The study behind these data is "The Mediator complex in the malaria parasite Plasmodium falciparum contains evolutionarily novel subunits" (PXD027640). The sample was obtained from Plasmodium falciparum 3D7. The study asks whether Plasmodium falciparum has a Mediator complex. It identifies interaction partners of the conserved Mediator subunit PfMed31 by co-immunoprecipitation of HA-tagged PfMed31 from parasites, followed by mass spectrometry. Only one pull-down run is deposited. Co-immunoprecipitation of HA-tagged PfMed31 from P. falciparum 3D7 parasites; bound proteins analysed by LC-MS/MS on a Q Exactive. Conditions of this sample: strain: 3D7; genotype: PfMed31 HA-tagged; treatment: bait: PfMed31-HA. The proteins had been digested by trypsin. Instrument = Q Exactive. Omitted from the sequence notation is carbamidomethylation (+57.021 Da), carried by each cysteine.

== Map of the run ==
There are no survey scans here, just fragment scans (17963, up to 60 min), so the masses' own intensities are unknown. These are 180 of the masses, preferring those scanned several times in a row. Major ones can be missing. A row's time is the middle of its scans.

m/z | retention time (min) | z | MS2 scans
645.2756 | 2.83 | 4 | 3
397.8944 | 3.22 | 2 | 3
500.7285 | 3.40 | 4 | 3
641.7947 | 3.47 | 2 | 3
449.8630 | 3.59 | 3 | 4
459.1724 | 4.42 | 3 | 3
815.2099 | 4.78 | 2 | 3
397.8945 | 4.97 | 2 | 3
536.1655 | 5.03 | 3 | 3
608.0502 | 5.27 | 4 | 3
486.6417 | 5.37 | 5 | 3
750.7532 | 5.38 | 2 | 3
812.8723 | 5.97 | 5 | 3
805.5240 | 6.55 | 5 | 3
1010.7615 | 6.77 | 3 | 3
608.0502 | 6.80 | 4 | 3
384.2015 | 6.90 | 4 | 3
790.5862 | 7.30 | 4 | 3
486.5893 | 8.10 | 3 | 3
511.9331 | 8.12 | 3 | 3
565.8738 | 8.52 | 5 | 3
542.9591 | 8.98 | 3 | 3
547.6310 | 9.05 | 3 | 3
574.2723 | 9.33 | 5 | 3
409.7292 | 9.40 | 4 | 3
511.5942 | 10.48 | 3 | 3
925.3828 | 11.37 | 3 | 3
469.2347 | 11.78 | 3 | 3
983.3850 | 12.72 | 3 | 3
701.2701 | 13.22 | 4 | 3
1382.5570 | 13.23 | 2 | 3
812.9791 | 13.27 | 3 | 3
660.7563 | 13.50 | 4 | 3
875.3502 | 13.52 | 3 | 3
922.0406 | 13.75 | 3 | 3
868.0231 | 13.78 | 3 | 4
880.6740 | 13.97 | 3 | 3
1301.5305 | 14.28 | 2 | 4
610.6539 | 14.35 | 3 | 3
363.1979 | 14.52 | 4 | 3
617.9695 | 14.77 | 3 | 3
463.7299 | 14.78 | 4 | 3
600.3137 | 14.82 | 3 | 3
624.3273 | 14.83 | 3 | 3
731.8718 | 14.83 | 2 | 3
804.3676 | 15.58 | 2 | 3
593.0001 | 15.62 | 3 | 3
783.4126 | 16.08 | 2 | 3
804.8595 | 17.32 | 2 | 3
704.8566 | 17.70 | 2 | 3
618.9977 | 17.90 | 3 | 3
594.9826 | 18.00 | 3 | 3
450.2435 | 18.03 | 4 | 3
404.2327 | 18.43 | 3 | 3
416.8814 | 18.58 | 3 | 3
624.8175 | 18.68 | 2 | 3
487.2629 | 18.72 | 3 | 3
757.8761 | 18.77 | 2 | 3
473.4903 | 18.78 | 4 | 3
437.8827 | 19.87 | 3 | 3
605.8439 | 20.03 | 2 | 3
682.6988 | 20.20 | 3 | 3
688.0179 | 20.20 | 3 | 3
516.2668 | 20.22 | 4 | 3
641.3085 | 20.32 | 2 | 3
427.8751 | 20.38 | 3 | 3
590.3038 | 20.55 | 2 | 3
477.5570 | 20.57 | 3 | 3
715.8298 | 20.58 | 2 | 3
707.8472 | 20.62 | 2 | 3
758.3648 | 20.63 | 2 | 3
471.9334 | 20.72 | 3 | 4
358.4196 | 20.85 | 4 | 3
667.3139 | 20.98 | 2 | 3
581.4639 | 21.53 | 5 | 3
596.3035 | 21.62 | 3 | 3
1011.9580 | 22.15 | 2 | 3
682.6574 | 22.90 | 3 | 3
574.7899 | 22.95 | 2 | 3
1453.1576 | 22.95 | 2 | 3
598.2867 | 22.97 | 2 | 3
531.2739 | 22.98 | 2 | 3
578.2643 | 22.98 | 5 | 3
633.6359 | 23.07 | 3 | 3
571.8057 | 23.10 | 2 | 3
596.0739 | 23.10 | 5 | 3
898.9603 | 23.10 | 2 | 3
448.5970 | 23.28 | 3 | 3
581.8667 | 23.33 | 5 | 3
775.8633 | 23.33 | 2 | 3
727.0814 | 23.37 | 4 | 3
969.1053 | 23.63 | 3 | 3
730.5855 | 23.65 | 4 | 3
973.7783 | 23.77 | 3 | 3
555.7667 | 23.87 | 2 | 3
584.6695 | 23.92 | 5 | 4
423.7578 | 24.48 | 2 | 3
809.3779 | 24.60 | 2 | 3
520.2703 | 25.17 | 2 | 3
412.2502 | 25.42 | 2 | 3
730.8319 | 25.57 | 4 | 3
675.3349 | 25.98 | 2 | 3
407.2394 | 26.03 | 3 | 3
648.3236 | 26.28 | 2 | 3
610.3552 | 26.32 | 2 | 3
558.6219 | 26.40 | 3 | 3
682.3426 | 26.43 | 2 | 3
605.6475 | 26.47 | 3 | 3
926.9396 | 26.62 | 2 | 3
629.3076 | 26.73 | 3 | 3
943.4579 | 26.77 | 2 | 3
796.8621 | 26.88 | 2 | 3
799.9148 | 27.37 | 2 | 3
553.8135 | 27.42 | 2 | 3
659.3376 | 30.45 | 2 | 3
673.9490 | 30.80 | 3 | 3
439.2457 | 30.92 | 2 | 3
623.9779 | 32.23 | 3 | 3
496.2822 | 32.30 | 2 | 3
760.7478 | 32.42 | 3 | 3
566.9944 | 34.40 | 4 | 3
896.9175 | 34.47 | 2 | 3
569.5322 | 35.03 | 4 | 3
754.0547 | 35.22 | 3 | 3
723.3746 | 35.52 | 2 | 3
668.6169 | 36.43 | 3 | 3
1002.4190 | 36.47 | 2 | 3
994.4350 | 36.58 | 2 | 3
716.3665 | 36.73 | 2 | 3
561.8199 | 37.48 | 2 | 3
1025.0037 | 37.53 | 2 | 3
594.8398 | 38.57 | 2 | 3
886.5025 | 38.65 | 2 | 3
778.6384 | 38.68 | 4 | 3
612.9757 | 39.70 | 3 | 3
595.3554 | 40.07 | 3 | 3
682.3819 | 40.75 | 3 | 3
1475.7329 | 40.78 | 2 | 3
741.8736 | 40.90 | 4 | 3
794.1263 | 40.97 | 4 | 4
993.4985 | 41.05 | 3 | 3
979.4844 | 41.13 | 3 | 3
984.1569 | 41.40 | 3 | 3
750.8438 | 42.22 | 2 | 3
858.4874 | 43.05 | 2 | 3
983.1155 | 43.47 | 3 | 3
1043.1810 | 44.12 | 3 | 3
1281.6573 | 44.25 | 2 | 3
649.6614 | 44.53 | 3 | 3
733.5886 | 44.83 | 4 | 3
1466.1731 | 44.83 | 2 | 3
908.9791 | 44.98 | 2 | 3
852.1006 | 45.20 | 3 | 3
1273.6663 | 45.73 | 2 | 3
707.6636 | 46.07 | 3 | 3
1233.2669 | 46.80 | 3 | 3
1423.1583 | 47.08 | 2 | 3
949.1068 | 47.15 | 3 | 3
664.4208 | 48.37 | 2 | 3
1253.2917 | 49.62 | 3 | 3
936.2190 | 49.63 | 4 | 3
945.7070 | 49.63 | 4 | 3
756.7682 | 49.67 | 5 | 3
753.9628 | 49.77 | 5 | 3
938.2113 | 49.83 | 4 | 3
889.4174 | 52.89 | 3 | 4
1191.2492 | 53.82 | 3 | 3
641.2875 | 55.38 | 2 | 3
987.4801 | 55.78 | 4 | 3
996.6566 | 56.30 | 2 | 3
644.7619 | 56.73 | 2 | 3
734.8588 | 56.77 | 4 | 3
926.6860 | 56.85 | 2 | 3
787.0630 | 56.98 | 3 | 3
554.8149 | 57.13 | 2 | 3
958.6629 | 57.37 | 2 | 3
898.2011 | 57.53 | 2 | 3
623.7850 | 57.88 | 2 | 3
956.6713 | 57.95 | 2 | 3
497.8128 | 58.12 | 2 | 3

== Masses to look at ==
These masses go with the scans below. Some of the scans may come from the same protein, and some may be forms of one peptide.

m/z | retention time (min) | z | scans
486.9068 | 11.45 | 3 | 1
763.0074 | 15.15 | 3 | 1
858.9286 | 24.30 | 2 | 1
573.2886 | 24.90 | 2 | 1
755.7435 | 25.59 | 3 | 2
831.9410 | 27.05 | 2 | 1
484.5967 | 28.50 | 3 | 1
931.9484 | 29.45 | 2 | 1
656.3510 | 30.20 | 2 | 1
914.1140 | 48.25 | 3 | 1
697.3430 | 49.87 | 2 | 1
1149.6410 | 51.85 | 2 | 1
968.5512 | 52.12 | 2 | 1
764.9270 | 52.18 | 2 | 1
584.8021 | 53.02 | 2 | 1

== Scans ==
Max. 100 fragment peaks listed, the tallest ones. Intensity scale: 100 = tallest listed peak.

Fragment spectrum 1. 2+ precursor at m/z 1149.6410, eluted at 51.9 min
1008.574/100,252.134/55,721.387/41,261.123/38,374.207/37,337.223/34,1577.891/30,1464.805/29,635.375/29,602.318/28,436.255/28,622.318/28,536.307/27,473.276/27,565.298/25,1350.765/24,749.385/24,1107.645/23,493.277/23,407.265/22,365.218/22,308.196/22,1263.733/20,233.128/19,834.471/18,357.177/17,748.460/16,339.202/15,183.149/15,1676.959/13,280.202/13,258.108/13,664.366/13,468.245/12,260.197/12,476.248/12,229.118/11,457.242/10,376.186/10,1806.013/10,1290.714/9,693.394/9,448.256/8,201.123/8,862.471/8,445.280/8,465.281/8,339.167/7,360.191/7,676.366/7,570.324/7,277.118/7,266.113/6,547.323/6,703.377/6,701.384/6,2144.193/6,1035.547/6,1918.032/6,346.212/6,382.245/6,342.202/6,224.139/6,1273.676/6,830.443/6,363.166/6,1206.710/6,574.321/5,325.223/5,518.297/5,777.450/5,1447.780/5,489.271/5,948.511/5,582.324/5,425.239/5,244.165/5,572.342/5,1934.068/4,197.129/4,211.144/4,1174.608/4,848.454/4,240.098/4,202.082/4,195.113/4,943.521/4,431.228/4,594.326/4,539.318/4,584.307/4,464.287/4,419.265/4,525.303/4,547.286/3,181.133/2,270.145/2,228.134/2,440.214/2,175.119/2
Fragment ions:
183.149	internal PI-CO
195.113	internal PP
197.129	internal VP
201.123	internal EV-CO
202.082	internal NS
211.144	internal PI
224.139	a3
228.134	internal IN
229.118	internal EV
233.128	internal PY-CO
240.098	internal QE-H2O
252.134	b3
258.108	internal QE
260.197	y2
261.123	internal PY
277.118	internal EF
308.196	internal PPI
337.223	a4
339.167	internal QEV-H2O
339.202	internal PIQ
342.202	internal EVI
357.177	internal QEV
360.191	internal VPY
365.218	b4
374.207	internal PYI
376.186	internal VEF
407.265	y3
436.255	internal PPIQ
465.281	a5
468.245	internal PIQE
473.276	internal VPYI
476.248	b5-NH3
489.271	internal IVEF
493.277	b5
518.297	y4-H2O
536.307	y4
565.298	internal PPIQE
594.326	a6
602.318	internal PYIVE
622.318	b6
635.375	y5
664.366	internal PPIQEV
693.394	a7
703.377	b7-H2O
721.387	b7
748.460	y6
749.385	internal PYIVEF
834.471	b8
948.511	b9
1008.574	y8
1035.547	b10
1107.645	y9
1174.608	b12-NH3
1206.710	y10
1263.733	y11
1273.676	b13-NH3
1290.714	b13
1350.765	y12
1447.780	y13-NH3
1464.805	y13
1577.891	y14
1676.959	y15
1806.013	y16
1934.068	y17
2144.193	y19
Best hit: GPPIQEVINSGVVPYIVEFLK (prob. 99%)

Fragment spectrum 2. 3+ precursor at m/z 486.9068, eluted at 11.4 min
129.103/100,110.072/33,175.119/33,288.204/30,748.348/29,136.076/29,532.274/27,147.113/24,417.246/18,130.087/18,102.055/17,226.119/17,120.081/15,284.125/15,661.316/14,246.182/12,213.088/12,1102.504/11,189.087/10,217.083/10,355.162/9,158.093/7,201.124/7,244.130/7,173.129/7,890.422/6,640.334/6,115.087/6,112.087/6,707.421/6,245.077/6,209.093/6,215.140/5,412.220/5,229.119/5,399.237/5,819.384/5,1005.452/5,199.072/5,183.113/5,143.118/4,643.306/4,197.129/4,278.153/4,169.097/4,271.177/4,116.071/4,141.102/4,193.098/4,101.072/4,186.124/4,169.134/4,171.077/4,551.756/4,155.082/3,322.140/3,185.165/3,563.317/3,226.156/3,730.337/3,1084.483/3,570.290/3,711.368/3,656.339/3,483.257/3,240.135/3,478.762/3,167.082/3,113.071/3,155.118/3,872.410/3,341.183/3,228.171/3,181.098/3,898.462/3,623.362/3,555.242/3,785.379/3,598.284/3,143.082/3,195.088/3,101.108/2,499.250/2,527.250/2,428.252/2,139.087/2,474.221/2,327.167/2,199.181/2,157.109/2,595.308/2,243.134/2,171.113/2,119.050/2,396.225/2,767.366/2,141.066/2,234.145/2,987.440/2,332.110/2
Fragment ions:
101.108	Imm-K
102.055	Imm-E
112.087	Imm-R-NH3
157.109	y1-H2O
158.093	y1-NH3
175.119	y1
201.124	a2
229.119	b2
271.177	y2-NH3
284.125	internal PDA
288.204	y2
332.110	internal SED
341.183	internal DKP
355.162	internal PDAA
399.237	y3-H2O
412.220	internal KPDA
417.246	y3
532.274	y4
551.756	y10^2
640.334	b6
643.306	y5-H2O
661.316	y5
711.368	b7
730.337	y6-H2O
748.348	y6
819.384	y7
872.410	y8-H2O
890.422	y8
987.440	y9-H2O
1005.452	y9
1084.483	y10-H2O
1102.504	y10
Best hit: IDKPDAASEDELR (prob. 99%)
Likely interfering peptide: KGYTLIEGHTDVK/3 at m/z 487.60, with y1 147.113, b2 186.124, y2 246.182, b5 563.317, y6 656.339, y7 785.379, y8 898.462

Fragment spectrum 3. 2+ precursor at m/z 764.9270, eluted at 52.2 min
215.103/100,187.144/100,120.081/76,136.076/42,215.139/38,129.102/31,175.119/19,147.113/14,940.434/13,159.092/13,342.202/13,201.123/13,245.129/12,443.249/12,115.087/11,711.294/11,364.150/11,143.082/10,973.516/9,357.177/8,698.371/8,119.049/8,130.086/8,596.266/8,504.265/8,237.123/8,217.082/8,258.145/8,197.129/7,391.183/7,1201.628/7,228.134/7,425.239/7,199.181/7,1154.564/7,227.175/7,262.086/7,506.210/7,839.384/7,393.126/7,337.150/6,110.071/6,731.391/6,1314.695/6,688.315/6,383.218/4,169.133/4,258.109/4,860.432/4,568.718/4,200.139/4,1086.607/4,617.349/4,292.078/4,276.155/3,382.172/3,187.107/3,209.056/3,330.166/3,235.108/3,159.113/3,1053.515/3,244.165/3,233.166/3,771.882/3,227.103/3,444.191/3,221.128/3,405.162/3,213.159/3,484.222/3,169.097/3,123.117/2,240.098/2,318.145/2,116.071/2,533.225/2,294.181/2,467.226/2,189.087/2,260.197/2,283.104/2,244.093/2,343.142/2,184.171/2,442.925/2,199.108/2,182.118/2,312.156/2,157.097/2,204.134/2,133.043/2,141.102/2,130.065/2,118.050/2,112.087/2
Fragment ions:
129.102	y1-H2O
130.086	y1-NH3
147.113	y1
187.144	a2
197.129	b2-H2O
215.139	b2
258.145	y2-H2O
276.155	y2
342.202	internal IID
357.177	internal IEN
391.183	y3
425.239	b4-H2O
443.249	b4
504.265	y4
617.349	y5
731.391	y6
860.432	y7
973.516	y8
1086.607	y9
1201.628	y10
Best hit: TIIDLIENIIDEK (prob. 99%)

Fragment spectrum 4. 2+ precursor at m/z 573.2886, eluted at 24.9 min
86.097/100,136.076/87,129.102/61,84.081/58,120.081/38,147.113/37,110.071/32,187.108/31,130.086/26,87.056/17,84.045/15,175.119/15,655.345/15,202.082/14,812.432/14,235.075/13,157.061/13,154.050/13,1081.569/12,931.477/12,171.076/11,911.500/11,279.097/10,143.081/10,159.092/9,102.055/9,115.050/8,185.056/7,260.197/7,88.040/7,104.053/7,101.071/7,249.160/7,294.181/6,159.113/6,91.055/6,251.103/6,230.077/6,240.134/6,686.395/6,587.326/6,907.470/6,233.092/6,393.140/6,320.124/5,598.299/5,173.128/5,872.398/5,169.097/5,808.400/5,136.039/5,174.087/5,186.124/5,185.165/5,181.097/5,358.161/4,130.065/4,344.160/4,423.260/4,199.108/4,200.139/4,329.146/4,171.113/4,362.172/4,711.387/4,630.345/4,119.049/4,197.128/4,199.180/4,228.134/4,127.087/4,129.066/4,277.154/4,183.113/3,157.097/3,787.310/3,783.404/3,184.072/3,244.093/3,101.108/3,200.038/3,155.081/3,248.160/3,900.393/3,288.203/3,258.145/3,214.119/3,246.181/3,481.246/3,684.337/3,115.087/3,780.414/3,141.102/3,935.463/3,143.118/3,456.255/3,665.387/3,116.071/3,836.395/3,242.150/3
Fragment ions:
86.097	Imm-L/I
87.056	Imm-N
88.040	a1
104.053	Imm-M
175.119	y1
187.108	a2
288.203	y2
329.146	b4
456.255	y4-NH3
587.326	y5
686.395	y6
931.477	y9
Best hit: DVGGMVNNAIR (prob. 99%)

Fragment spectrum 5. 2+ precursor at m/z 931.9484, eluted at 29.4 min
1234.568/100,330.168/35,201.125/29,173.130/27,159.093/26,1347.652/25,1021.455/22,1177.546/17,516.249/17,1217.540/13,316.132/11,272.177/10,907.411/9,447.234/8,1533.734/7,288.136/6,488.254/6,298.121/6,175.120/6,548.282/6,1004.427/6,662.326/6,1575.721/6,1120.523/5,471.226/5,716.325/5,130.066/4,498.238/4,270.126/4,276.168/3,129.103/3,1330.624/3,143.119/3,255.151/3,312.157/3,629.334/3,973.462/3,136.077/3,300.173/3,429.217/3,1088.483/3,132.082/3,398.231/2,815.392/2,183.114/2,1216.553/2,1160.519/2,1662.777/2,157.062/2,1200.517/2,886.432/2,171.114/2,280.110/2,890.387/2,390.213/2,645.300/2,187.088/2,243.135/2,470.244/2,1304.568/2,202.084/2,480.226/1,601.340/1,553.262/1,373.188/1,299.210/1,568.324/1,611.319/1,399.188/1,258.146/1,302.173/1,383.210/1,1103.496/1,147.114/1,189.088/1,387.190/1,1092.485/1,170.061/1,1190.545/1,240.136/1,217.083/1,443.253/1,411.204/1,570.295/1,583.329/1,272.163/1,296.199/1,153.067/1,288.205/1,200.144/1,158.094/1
Fragment ions: none
Best hit: unassigned

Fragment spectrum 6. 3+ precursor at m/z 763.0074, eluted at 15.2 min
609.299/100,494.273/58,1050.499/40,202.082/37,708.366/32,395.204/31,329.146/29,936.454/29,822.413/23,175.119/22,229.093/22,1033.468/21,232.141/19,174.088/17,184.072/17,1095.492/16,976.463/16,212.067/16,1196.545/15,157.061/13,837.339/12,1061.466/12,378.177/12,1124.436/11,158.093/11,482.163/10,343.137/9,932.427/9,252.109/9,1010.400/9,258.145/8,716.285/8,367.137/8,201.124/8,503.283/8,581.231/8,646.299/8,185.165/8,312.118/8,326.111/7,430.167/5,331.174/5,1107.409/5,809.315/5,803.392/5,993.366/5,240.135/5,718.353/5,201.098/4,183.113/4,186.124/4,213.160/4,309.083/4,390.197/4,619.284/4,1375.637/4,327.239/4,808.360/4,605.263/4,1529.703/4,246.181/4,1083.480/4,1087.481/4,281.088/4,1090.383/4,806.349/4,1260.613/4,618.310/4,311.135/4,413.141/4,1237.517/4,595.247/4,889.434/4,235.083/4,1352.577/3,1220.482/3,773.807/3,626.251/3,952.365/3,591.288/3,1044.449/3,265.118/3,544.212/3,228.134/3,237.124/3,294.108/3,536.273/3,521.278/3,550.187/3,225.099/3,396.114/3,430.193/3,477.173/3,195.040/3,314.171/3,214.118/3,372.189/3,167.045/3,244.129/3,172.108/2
Fragment ions:
158.093	y1-NH3
174.088	a2
175.119	y1
184.072	b2-H2O
186.124	internal NV-CO
201.098	internal NN-CO
202.082	b2
214.118	internal NV
228.134	internal NI
229.093	internal NN
232.141	y2
314.171	internal VDV
329.146	internal NVD
343.137	internal NNN
367.137	internal HDN
378.177	y3-NH3
395.204	y3
413.141	b4-NH3
430.167	b4
482.163	internal DHDN
494.273	y4
544.212	b5
591.288	y5-H2O
609.299	y5
626.251	b6-NH3
708.366	y6
822.413	y7
936.454	y8
993.366	b9-NH3
1010.400	b9
1033.468	y9-NH3
1050.499	y9
1107.409	b10-NH3
1124.436	b10
1237.517	b11
1375.637	y12-NH3
1529.703	y13
Best hit: NSNNNVDHDNINNNVDVYGR (prob. 99%)

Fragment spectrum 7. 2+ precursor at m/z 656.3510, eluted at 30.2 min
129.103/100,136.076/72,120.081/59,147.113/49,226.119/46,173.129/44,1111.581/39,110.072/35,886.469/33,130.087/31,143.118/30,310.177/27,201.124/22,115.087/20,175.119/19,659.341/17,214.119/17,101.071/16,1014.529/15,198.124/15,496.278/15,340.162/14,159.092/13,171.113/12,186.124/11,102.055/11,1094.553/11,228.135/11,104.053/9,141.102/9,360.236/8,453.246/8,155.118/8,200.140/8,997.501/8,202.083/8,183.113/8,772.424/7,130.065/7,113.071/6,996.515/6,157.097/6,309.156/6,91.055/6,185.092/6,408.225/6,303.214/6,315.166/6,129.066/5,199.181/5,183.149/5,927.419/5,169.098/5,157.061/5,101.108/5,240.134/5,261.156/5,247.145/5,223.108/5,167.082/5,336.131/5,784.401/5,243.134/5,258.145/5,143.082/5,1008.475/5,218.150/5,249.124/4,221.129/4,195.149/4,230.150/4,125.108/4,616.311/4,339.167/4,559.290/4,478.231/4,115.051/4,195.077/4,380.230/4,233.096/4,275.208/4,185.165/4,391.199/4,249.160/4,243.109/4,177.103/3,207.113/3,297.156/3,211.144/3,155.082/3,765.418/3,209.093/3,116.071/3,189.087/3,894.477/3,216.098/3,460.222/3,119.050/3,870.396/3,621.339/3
Fragment ions:
101.071	Imm-Q
101.108	Imm-K
129.103	y1-H2O
130.087	y1-NH3
136.076	Imm-Y
147.113	y1
173.129	a2
183.113	b2-H2O
201.124	b2
310.177	y2
340.162	internal PQN
391.199	internal NLY
408.225	b4-H2O
453.246	internal PQNL
478.231	internal NLYS
496.278	y4
616.311	internal PQNLY
659.341	y5
772.424	y6
886.469	y7
996.515	y8-H2O
997.501	y8-NH3
1014.529	y8
1094.553	y9-NH3
1111.581	y9
Best hit: LSPQNLYSVYK (prob. 99%)

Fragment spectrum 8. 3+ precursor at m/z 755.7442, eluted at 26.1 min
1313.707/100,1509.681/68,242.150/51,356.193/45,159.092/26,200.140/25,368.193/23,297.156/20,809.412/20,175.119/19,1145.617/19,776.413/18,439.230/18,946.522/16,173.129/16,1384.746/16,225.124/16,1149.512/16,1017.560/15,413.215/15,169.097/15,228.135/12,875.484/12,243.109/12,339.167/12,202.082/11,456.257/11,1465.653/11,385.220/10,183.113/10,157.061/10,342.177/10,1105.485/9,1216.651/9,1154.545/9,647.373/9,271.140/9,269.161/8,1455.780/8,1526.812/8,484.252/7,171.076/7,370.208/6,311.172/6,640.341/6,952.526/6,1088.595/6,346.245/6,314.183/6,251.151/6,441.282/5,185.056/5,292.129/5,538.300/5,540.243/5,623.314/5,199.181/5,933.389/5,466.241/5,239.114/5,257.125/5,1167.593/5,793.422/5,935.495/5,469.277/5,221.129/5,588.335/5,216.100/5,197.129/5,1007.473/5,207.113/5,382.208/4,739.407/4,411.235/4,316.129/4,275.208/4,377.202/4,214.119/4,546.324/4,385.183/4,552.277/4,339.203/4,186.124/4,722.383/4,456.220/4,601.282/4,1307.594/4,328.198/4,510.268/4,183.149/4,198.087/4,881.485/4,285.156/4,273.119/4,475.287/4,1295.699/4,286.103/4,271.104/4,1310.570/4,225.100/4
Fragment ions:
169.097	internal AP
200.140	internal AK
214.119	internal GGV
225.124	b2-NH3
228.135	internal NI
242.150	b2
243.109	internal QN
271.140	internal GGGV
275.208	y2
285.156	internal NIG
297.156	internal APAG
311.172	internal AAAP
328.198	a3
339.167	b3-NH3
342.177	internal NIGG
346.245	y3
356.193	b3
368.193	internal PAGAA
413.215	internal QNIG
439.230	internal PAGAAA
441.282	a4
469.277	b4
475.287	y4
546.324	y5
623.314	b7-NH3
640.341	b7
647.373	y6
722.383	b8-NH3
739.407	b8
776.413	y7
793.422	b9-NH3
875.484	y8
881.485	b10
935.495	b11-NH3
946.522	y9
952.526	b11
1017.560	y10
1088.595	y11
1145.617	y12
1216.651	y13
1295.699	y14-H2O
1313.707	y14
1384.746	y15
1455.780	y16
1526.812	y17
Best hit: LQNIGGGVAAAPAGAAAVETAEAKK (prob. 99%)

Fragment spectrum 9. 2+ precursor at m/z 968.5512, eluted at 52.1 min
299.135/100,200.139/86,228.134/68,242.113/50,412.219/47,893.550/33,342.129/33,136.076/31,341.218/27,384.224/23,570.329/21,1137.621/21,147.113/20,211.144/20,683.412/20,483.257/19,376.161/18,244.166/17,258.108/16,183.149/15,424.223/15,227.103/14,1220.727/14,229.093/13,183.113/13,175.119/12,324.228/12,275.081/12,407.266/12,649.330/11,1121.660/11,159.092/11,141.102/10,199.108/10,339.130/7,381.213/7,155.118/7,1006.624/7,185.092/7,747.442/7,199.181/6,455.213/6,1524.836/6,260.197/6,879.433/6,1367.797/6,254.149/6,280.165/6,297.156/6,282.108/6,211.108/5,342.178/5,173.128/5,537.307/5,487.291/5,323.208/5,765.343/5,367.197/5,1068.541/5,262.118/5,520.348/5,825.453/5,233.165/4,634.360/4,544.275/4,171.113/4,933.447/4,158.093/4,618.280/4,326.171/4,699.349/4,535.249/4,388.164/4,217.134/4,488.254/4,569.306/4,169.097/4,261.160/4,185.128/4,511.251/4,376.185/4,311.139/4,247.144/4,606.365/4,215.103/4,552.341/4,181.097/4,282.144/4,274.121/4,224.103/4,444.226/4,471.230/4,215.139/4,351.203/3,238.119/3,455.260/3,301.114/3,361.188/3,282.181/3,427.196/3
Fragment ions:
136.076	Imm-Y
147.113	y1
200.139	a2
211.108	b2-NH3
228.134	b2
260.197	y2
323.208	b3-H2O
324.228	internal LPL
326.171	internal DLP
341.218	b3
342.178	internal INN
361.188	internal NFV
376.161	internal NNF
407.266	y3
424.223	internal LYF
455.260	b4
487.291	internal PLLY
537.307	internal LLYF
569.306	b5
570.329	y4
634.360	internal PLLYF
683.412	y5
699.349	b6-NH3
747.442	internal PLLYFL
893.550	y7
1006.624	y8
1121.660	y9
1220.727	y10
1367.797	y11
Best hit: NIINNFVDLPLLYFLK (prob. 99%)

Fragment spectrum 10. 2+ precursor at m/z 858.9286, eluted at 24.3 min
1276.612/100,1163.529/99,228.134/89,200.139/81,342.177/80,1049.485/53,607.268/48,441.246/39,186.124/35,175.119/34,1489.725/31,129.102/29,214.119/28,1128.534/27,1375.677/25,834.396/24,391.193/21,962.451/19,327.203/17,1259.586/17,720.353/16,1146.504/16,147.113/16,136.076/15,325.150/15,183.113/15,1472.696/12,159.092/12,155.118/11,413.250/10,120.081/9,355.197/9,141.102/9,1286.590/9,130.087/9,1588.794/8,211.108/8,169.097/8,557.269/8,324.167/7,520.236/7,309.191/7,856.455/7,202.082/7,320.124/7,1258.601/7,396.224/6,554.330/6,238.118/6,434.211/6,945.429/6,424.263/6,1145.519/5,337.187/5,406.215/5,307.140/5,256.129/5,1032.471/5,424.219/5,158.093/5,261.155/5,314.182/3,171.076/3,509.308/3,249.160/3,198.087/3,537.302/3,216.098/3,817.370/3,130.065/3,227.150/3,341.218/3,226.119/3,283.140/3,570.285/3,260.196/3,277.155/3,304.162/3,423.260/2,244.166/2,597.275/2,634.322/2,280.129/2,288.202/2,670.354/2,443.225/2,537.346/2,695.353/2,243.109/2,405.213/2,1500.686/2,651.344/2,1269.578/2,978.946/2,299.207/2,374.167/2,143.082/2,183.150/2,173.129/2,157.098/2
Fragment ions:
158.093	y1-NH3
175.119	y1
186.124	internal NV-CO
198.087	internal SQ-H2O
200.139	a2
202.082	internal NS
211.108	b2-NH3
214.119	internal NV
216.098	internal SQ
228.134	b2
243.109	internal QN
304.162	y2
314.182	a3
324.167	b3-H2O
325.150	b3-NH3
327.203	internal INV
342.177	b3
374.167	y3-NH3
391.193	y3
413.250	a4
424.219	b4-NH3
441.246	b4
443.225	internal LNSQ
520.236	y4
537.302	b5-NH3
554.330	b5
607.268	y5
651.344	b6-NH3
720.353	y6
817.370	y7-NH3
834.396	y7
945.429	y8-NH3
962.451	y8
1049.485	y9
1145.519	y10-H2O
1146.504	y10-NH3
1163.529	y10
1258.601	y11-H2O
1259.586	y11-NH3
1276.612	y11
1375.677	y12
1472.696	y13-NH3
1489.725	y13
Best hit: NINVLNSQNISESER (prob. 99%)

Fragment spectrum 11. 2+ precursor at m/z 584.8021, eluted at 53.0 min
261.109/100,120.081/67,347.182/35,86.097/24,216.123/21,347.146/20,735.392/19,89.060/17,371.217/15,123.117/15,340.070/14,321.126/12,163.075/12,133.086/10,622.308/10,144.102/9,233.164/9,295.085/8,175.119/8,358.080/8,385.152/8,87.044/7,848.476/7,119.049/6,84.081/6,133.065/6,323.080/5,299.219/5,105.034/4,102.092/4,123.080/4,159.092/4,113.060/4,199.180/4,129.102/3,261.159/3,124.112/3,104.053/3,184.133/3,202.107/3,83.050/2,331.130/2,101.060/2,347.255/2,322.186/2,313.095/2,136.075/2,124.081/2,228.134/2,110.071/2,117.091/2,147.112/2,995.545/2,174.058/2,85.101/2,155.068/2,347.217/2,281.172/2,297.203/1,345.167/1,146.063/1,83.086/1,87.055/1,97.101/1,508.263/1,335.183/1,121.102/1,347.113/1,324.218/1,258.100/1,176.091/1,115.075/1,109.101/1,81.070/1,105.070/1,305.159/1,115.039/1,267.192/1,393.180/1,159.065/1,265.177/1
Fragment ions:
86.097	Imm-L/I
87.055	Imm-N
104.053	Imm-M
120.081	Imm-F
146.063	a1
159.092	Imm-W
174.058	b1
175.119	y1
305.159	y2-NH3
321.126	b2
322.186	y2
508.263	y3
622.308	y4
735.392	y5
848.476	y6
995.545	y7
Best hit: [Acetyl]-MFIINWFR (prob. 99%)

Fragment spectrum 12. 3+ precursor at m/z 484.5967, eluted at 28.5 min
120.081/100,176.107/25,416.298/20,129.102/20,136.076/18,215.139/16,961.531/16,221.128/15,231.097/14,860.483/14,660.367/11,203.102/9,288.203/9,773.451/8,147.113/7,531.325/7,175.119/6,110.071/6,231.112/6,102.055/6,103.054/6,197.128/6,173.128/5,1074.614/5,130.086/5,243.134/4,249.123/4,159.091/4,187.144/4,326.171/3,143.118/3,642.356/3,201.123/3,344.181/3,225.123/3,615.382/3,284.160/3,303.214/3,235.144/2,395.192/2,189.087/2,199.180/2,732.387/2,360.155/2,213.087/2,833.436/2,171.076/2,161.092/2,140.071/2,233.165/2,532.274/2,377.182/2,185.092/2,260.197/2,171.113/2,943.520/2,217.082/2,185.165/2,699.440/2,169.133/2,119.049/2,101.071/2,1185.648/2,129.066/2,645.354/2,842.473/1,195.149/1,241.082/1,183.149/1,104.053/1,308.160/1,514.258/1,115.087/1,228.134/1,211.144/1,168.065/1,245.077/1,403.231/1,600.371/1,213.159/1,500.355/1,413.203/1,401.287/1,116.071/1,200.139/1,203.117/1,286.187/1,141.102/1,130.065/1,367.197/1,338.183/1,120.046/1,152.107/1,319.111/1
Fragment ions:
102.055	Imm-E
120.081	Imm-F
129.102	y1-H2O
130.086	y1-NH3
147.113	y1
161.092	internal TS-CO
171.076	internal TS-H2O
173.128	internal SL-CO
187.144	internal LT-CO
189.087	internal TS
197.128	internal LT-H2O
200.139	y3-NH3^2
201.123	internal SL
203.102	internal TE-CO
213.087	internal TE-H2O
215.139	internal LT
217.082	internal ED-CO
221.128	a2
225.123	internal EL-H2O
231.097	internal TE
231.112	b2-H2O
243.134	internal EL
245.077	internal ED
249.123	b2
286.187	y2-NH3
303.214	y2
326.171	internal TEL-H2O
344.181	internal TEL
360.155	b3-H2O
416.298	y3
514.258	internal EDIR
531.325	y4
642.356	y5-H2O
660.367	y5
773.451	y6
842.473	y7-H2O
860.483	y7
943.520	y8-H2O
961.531	y8
1074.614	y9
1185.648	y10-H2O
Best hit: FTELTSLEDIRK (prob. 99%)

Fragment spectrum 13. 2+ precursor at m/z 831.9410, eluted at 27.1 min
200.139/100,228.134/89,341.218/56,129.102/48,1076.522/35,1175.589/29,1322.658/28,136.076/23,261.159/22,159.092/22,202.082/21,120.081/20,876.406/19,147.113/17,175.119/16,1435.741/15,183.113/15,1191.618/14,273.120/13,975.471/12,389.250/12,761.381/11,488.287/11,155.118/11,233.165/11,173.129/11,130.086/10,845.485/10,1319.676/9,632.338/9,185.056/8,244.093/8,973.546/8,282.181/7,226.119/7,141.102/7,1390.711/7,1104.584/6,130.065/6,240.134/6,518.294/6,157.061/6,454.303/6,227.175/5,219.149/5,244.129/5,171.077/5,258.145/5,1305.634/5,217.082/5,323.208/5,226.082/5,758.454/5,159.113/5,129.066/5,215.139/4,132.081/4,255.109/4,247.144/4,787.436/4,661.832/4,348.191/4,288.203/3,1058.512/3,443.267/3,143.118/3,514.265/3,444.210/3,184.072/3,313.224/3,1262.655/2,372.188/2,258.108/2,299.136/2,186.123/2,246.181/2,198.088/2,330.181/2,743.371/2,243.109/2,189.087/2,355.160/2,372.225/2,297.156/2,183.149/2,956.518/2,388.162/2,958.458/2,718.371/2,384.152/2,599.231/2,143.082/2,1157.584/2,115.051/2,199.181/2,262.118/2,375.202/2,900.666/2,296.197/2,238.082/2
Fragment ions:
120.081	Imm-F
129.102	y1-H2O
130.086	y1-NH3
147.113	y1
199.181	internal IL-CO
200.139	a2
219.149	internal FV-CO
226.082	internal EN-H2O
227.175	internal IL
228.134	b2
240.134	internal EK-H2O
244.093	internal EN
244.129	y2-NH3
247.144	internal FV
258.145	internal EK
261.159	y2
313.224	a3
323.208	b3-H2O
330.181	internal FVT-H2O
341.218	b3
348.191	internal FVT
372.188	internal NEK
372.225	y3-NH3
389.250	y3
488.287	b4
518.294	y4
632.338	y5
661.832	y11^2
718.371	y12^2
743.371	y6-H2O
761.381	y6
876.406	y7
975.471	y8
1058.512	y9-H2O
1076.522	y9
1157.584	y10-H2O
1175.589	y10
1305.634	y11-NH3
1322.658	y11
1435.741	y12
Best hit: NILFVTVDENEKNK (prob. 99%)

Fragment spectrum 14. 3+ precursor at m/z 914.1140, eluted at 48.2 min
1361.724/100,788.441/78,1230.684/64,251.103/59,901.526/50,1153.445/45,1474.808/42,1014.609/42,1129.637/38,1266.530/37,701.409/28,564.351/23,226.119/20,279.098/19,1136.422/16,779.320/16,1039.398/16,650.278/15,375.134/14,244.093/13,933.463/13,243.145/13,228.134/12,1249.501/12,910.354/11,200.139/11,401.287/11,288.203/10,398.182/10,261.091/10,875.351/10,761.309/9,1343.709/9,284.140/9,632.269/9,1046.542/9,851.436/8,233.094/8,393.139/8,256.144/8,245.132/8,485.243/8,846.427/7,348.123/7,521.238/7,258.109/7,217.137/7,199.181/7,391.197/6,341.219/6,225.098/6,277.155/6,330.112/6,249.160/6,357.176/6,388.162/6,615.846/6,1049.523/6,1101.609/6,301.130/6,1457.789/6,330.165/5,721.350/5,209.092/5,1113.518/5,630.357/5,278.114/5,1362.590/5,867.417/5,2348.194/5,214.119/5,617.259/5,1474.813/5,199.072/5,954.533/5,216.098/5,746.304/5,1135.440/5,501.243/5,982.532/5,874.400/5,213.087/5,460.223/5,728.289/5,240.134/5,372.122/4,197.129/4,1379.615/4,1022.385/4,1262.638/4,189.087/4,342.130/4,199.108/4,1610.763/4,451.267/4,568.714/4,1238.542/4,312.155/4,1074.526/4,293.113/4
Fragment ions:
200.139	internal NI-CO
216.098	internal EN-CO
217.137	internal IM-CO
225.098	internal SH
228.134	internal NI
233.094	internal MT
243.145	internal NK
244.093	internal EN
245.132	internal IM
249.160	internal YI-CO
251.103	a2
261.091	internal EM
277.155	internal YI
278.114	internal YN
279.098	b2
288.203	y2
301.130	internal HY
312.155	internal TDL-H2O
330.112	internal MTD-H2O
330.165	internal TDL
341.219	internal NII
348.123	internal MTD
357.176	internal ENI
375.134	b3-H2O
388.162	internal SHY
393.139	b3
401.287	y3
451.267	y7^2
501.243	internal LSHY
521.238	b4
564.351	y4
568.714	b9-NH3^2
615.846	y10^2
632.269	b5-H2O
650.278	b5
701.409	y5
761.309	b6-H2O
779.320	b6
788.441	y6
901.526	y7
910.354	b7
1014.609	y8
1022.385	b8-NH3
1039.398	b8
1129.637	y9
1135.440	b9-H2O
1136.422	b9-NH3
1153.445	b9
1230.684	y10
1238.542	a10
1249.501	b10-NH3
1266.530	b10
1343.709	y11-H2O
1361.724	y11
1362.590	b11-NH3
1379.615	b11
1457.789	y12-NH3
1474.808	y12
2348.194	y19
Best hit: DYNKEEMENIIMTDLLSHYILR (prob. 99%)

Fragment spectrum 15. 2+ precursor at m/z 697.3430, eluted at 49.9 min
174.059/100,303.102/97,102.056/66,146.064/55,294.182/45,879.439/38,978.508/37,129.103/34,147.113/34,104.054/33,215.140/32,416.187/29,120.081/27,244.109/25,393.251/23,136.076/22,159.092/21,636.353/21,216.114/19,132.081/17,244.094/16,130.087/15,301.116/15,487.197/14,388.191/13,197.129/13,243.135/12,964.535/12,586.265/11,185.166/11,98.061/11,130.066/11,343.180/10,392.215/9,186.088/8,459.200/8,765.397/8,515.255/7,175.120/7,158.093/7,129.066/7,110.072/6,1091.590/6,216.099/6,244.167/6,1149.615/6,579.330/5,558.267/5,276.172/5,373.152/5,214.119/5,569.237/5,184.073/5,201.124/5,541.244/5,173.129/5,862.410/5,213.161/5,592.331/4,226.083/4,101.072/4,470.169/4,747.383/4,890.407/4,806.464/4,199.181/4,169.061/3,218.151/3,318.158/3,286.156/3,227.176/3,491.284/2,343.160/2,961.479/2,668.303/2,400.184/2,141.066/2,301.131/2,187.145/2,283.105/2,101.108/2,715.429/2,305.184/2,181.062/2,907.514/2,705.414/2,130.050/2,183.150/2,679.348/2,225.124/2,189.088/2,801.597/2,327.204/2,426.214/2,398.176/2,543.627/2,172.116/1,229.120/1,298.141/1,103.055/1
Fragment ions:
101.108	Imm-K
102.056	Imm-E
104.054	Imm-M
120.081	Imm-F
129.103	y1-H2O
130.087	y1-NH3
146.064	a1
147.113	y1
159.092	Imm-W
174.059	b1
185.166	internal IV-CO
213.161	internal IV
214.119	internal VN
215.140	internal EI-CO
216.099	internal NE-CO
216.114	internal GW-CO
225.124	internal EI-H2O
226.083	internal NE-H2O
243.135	internal EI
244.094	internal NE
244.109	internal GW
276.172	y2-H2O
283.105	internal NEG-H2O
286.156	internal WV
294.182	y2
301.116	internal NEG
303.102	b2
327.204	internal IVN
343.160	internal VNE
343.180	internal GWV
373.152	internal EGW
388.191	a3
393.251	y3
398.176	b3-H2O
400.184	internal VNEG
416.187	b3
487.197	internal NEGW
515.255	b4
579.330	y4
636.353	y5
747.383	y6-H2O
765.397	y6
862.410	y7-NH3
879.439	y7
961.479	y8-NH3
978.508	y8
1091.590	y9
Best hit: [Acetyl]-MEIVNEGWVFK (prob. 99%)

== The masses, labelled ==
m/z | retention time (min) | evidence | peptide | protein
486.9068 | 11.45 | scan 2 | IDKPDAASEDELR | Small GTP-binding protein sar1 (Q8I1S0)
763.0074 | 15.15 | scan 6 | NSNNNVDHDNINNNVDVYGR | Nucleoporin NUP637, putative (C6KST7)
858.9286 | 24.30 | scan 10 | NINVLNSQNISESER | DNA primase large subunit (C0H531)
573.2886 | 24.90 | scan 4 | DVGGMVNNAIR | PFC0245c
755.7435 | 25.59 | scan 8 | LQNIGGGVAAAPAGAAAVETAEAKK | MAL3P3.19
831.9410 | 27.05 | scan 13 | NILFVTVDENEKNK | PH domain-containing protein, putative (C6S3B1)
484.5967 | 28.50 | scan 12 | FTELTSLEDIRK | PH domain-containing protein, putative (C6S3B1)
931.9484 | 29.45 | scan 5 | not assigned | -
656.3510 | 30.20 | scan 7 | LSPQNLYSVYK | DNA primase large subunit (C0H531)
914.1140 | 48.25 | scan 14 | DYNKEEMENIIMTDLLSHYILR | DNA primase large subunit (C0H531)
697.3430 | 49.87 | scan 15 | [Acetyl]-MEIVNEGWVFK | PH domain-containing protein, putative (C6S3B1)
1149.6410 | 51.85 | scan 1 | GPPIQEVINSGVVPYIVEFLK | Importin subunit alpha (Q8IAW0)
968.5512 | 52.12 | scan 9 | NIINNFVDLPLLYFLK | Nucleoporin NUP637, putative (C6KST7)
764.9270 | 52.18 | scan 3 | TIIDLIENIIDEK | PFC0245c
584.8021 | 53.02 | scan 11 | [Acetyl]-MFIINWFR | Small GTP-binding protein sar1 (Q8I1S0)

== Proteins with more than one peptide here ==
- Scans 2 and 11: 2 peptides of Small GTP-binding protein sar1 (PF3D7_0416800, Q8I1S0). These scans cover residues 1-8 and 131-143 of its 192 residues.
- Scans 3 and 4: 2 peptides of Protein DOP1 homolog PFC0245c (PFC0245c, O97239). These scans cover residues 1958-1970 and 3413-3423 of its 3933 residues.
- Scans 6 and 9: 2 peptides of Nucleoporin NUP637, putative (PF3D7_0609000, C6KST7). These scans cover residues 2121-2140 and 3288-3303 of its 6077 residues.
- Scans 7, 10 and 14: 3 peptides of DNA primase large subunit (PF3D7_0910900, C0H531). These scans cover residues 140-161, 191-205 and 346-356 of its 539 residues.
- Scans 12, 13 and 15: 3 peptides of PH domain-containing protein, putative (PF3D7_0205800, C6S3B1). These scans cover residues 1-11, 53-64 and 88-101 of its 120 residues.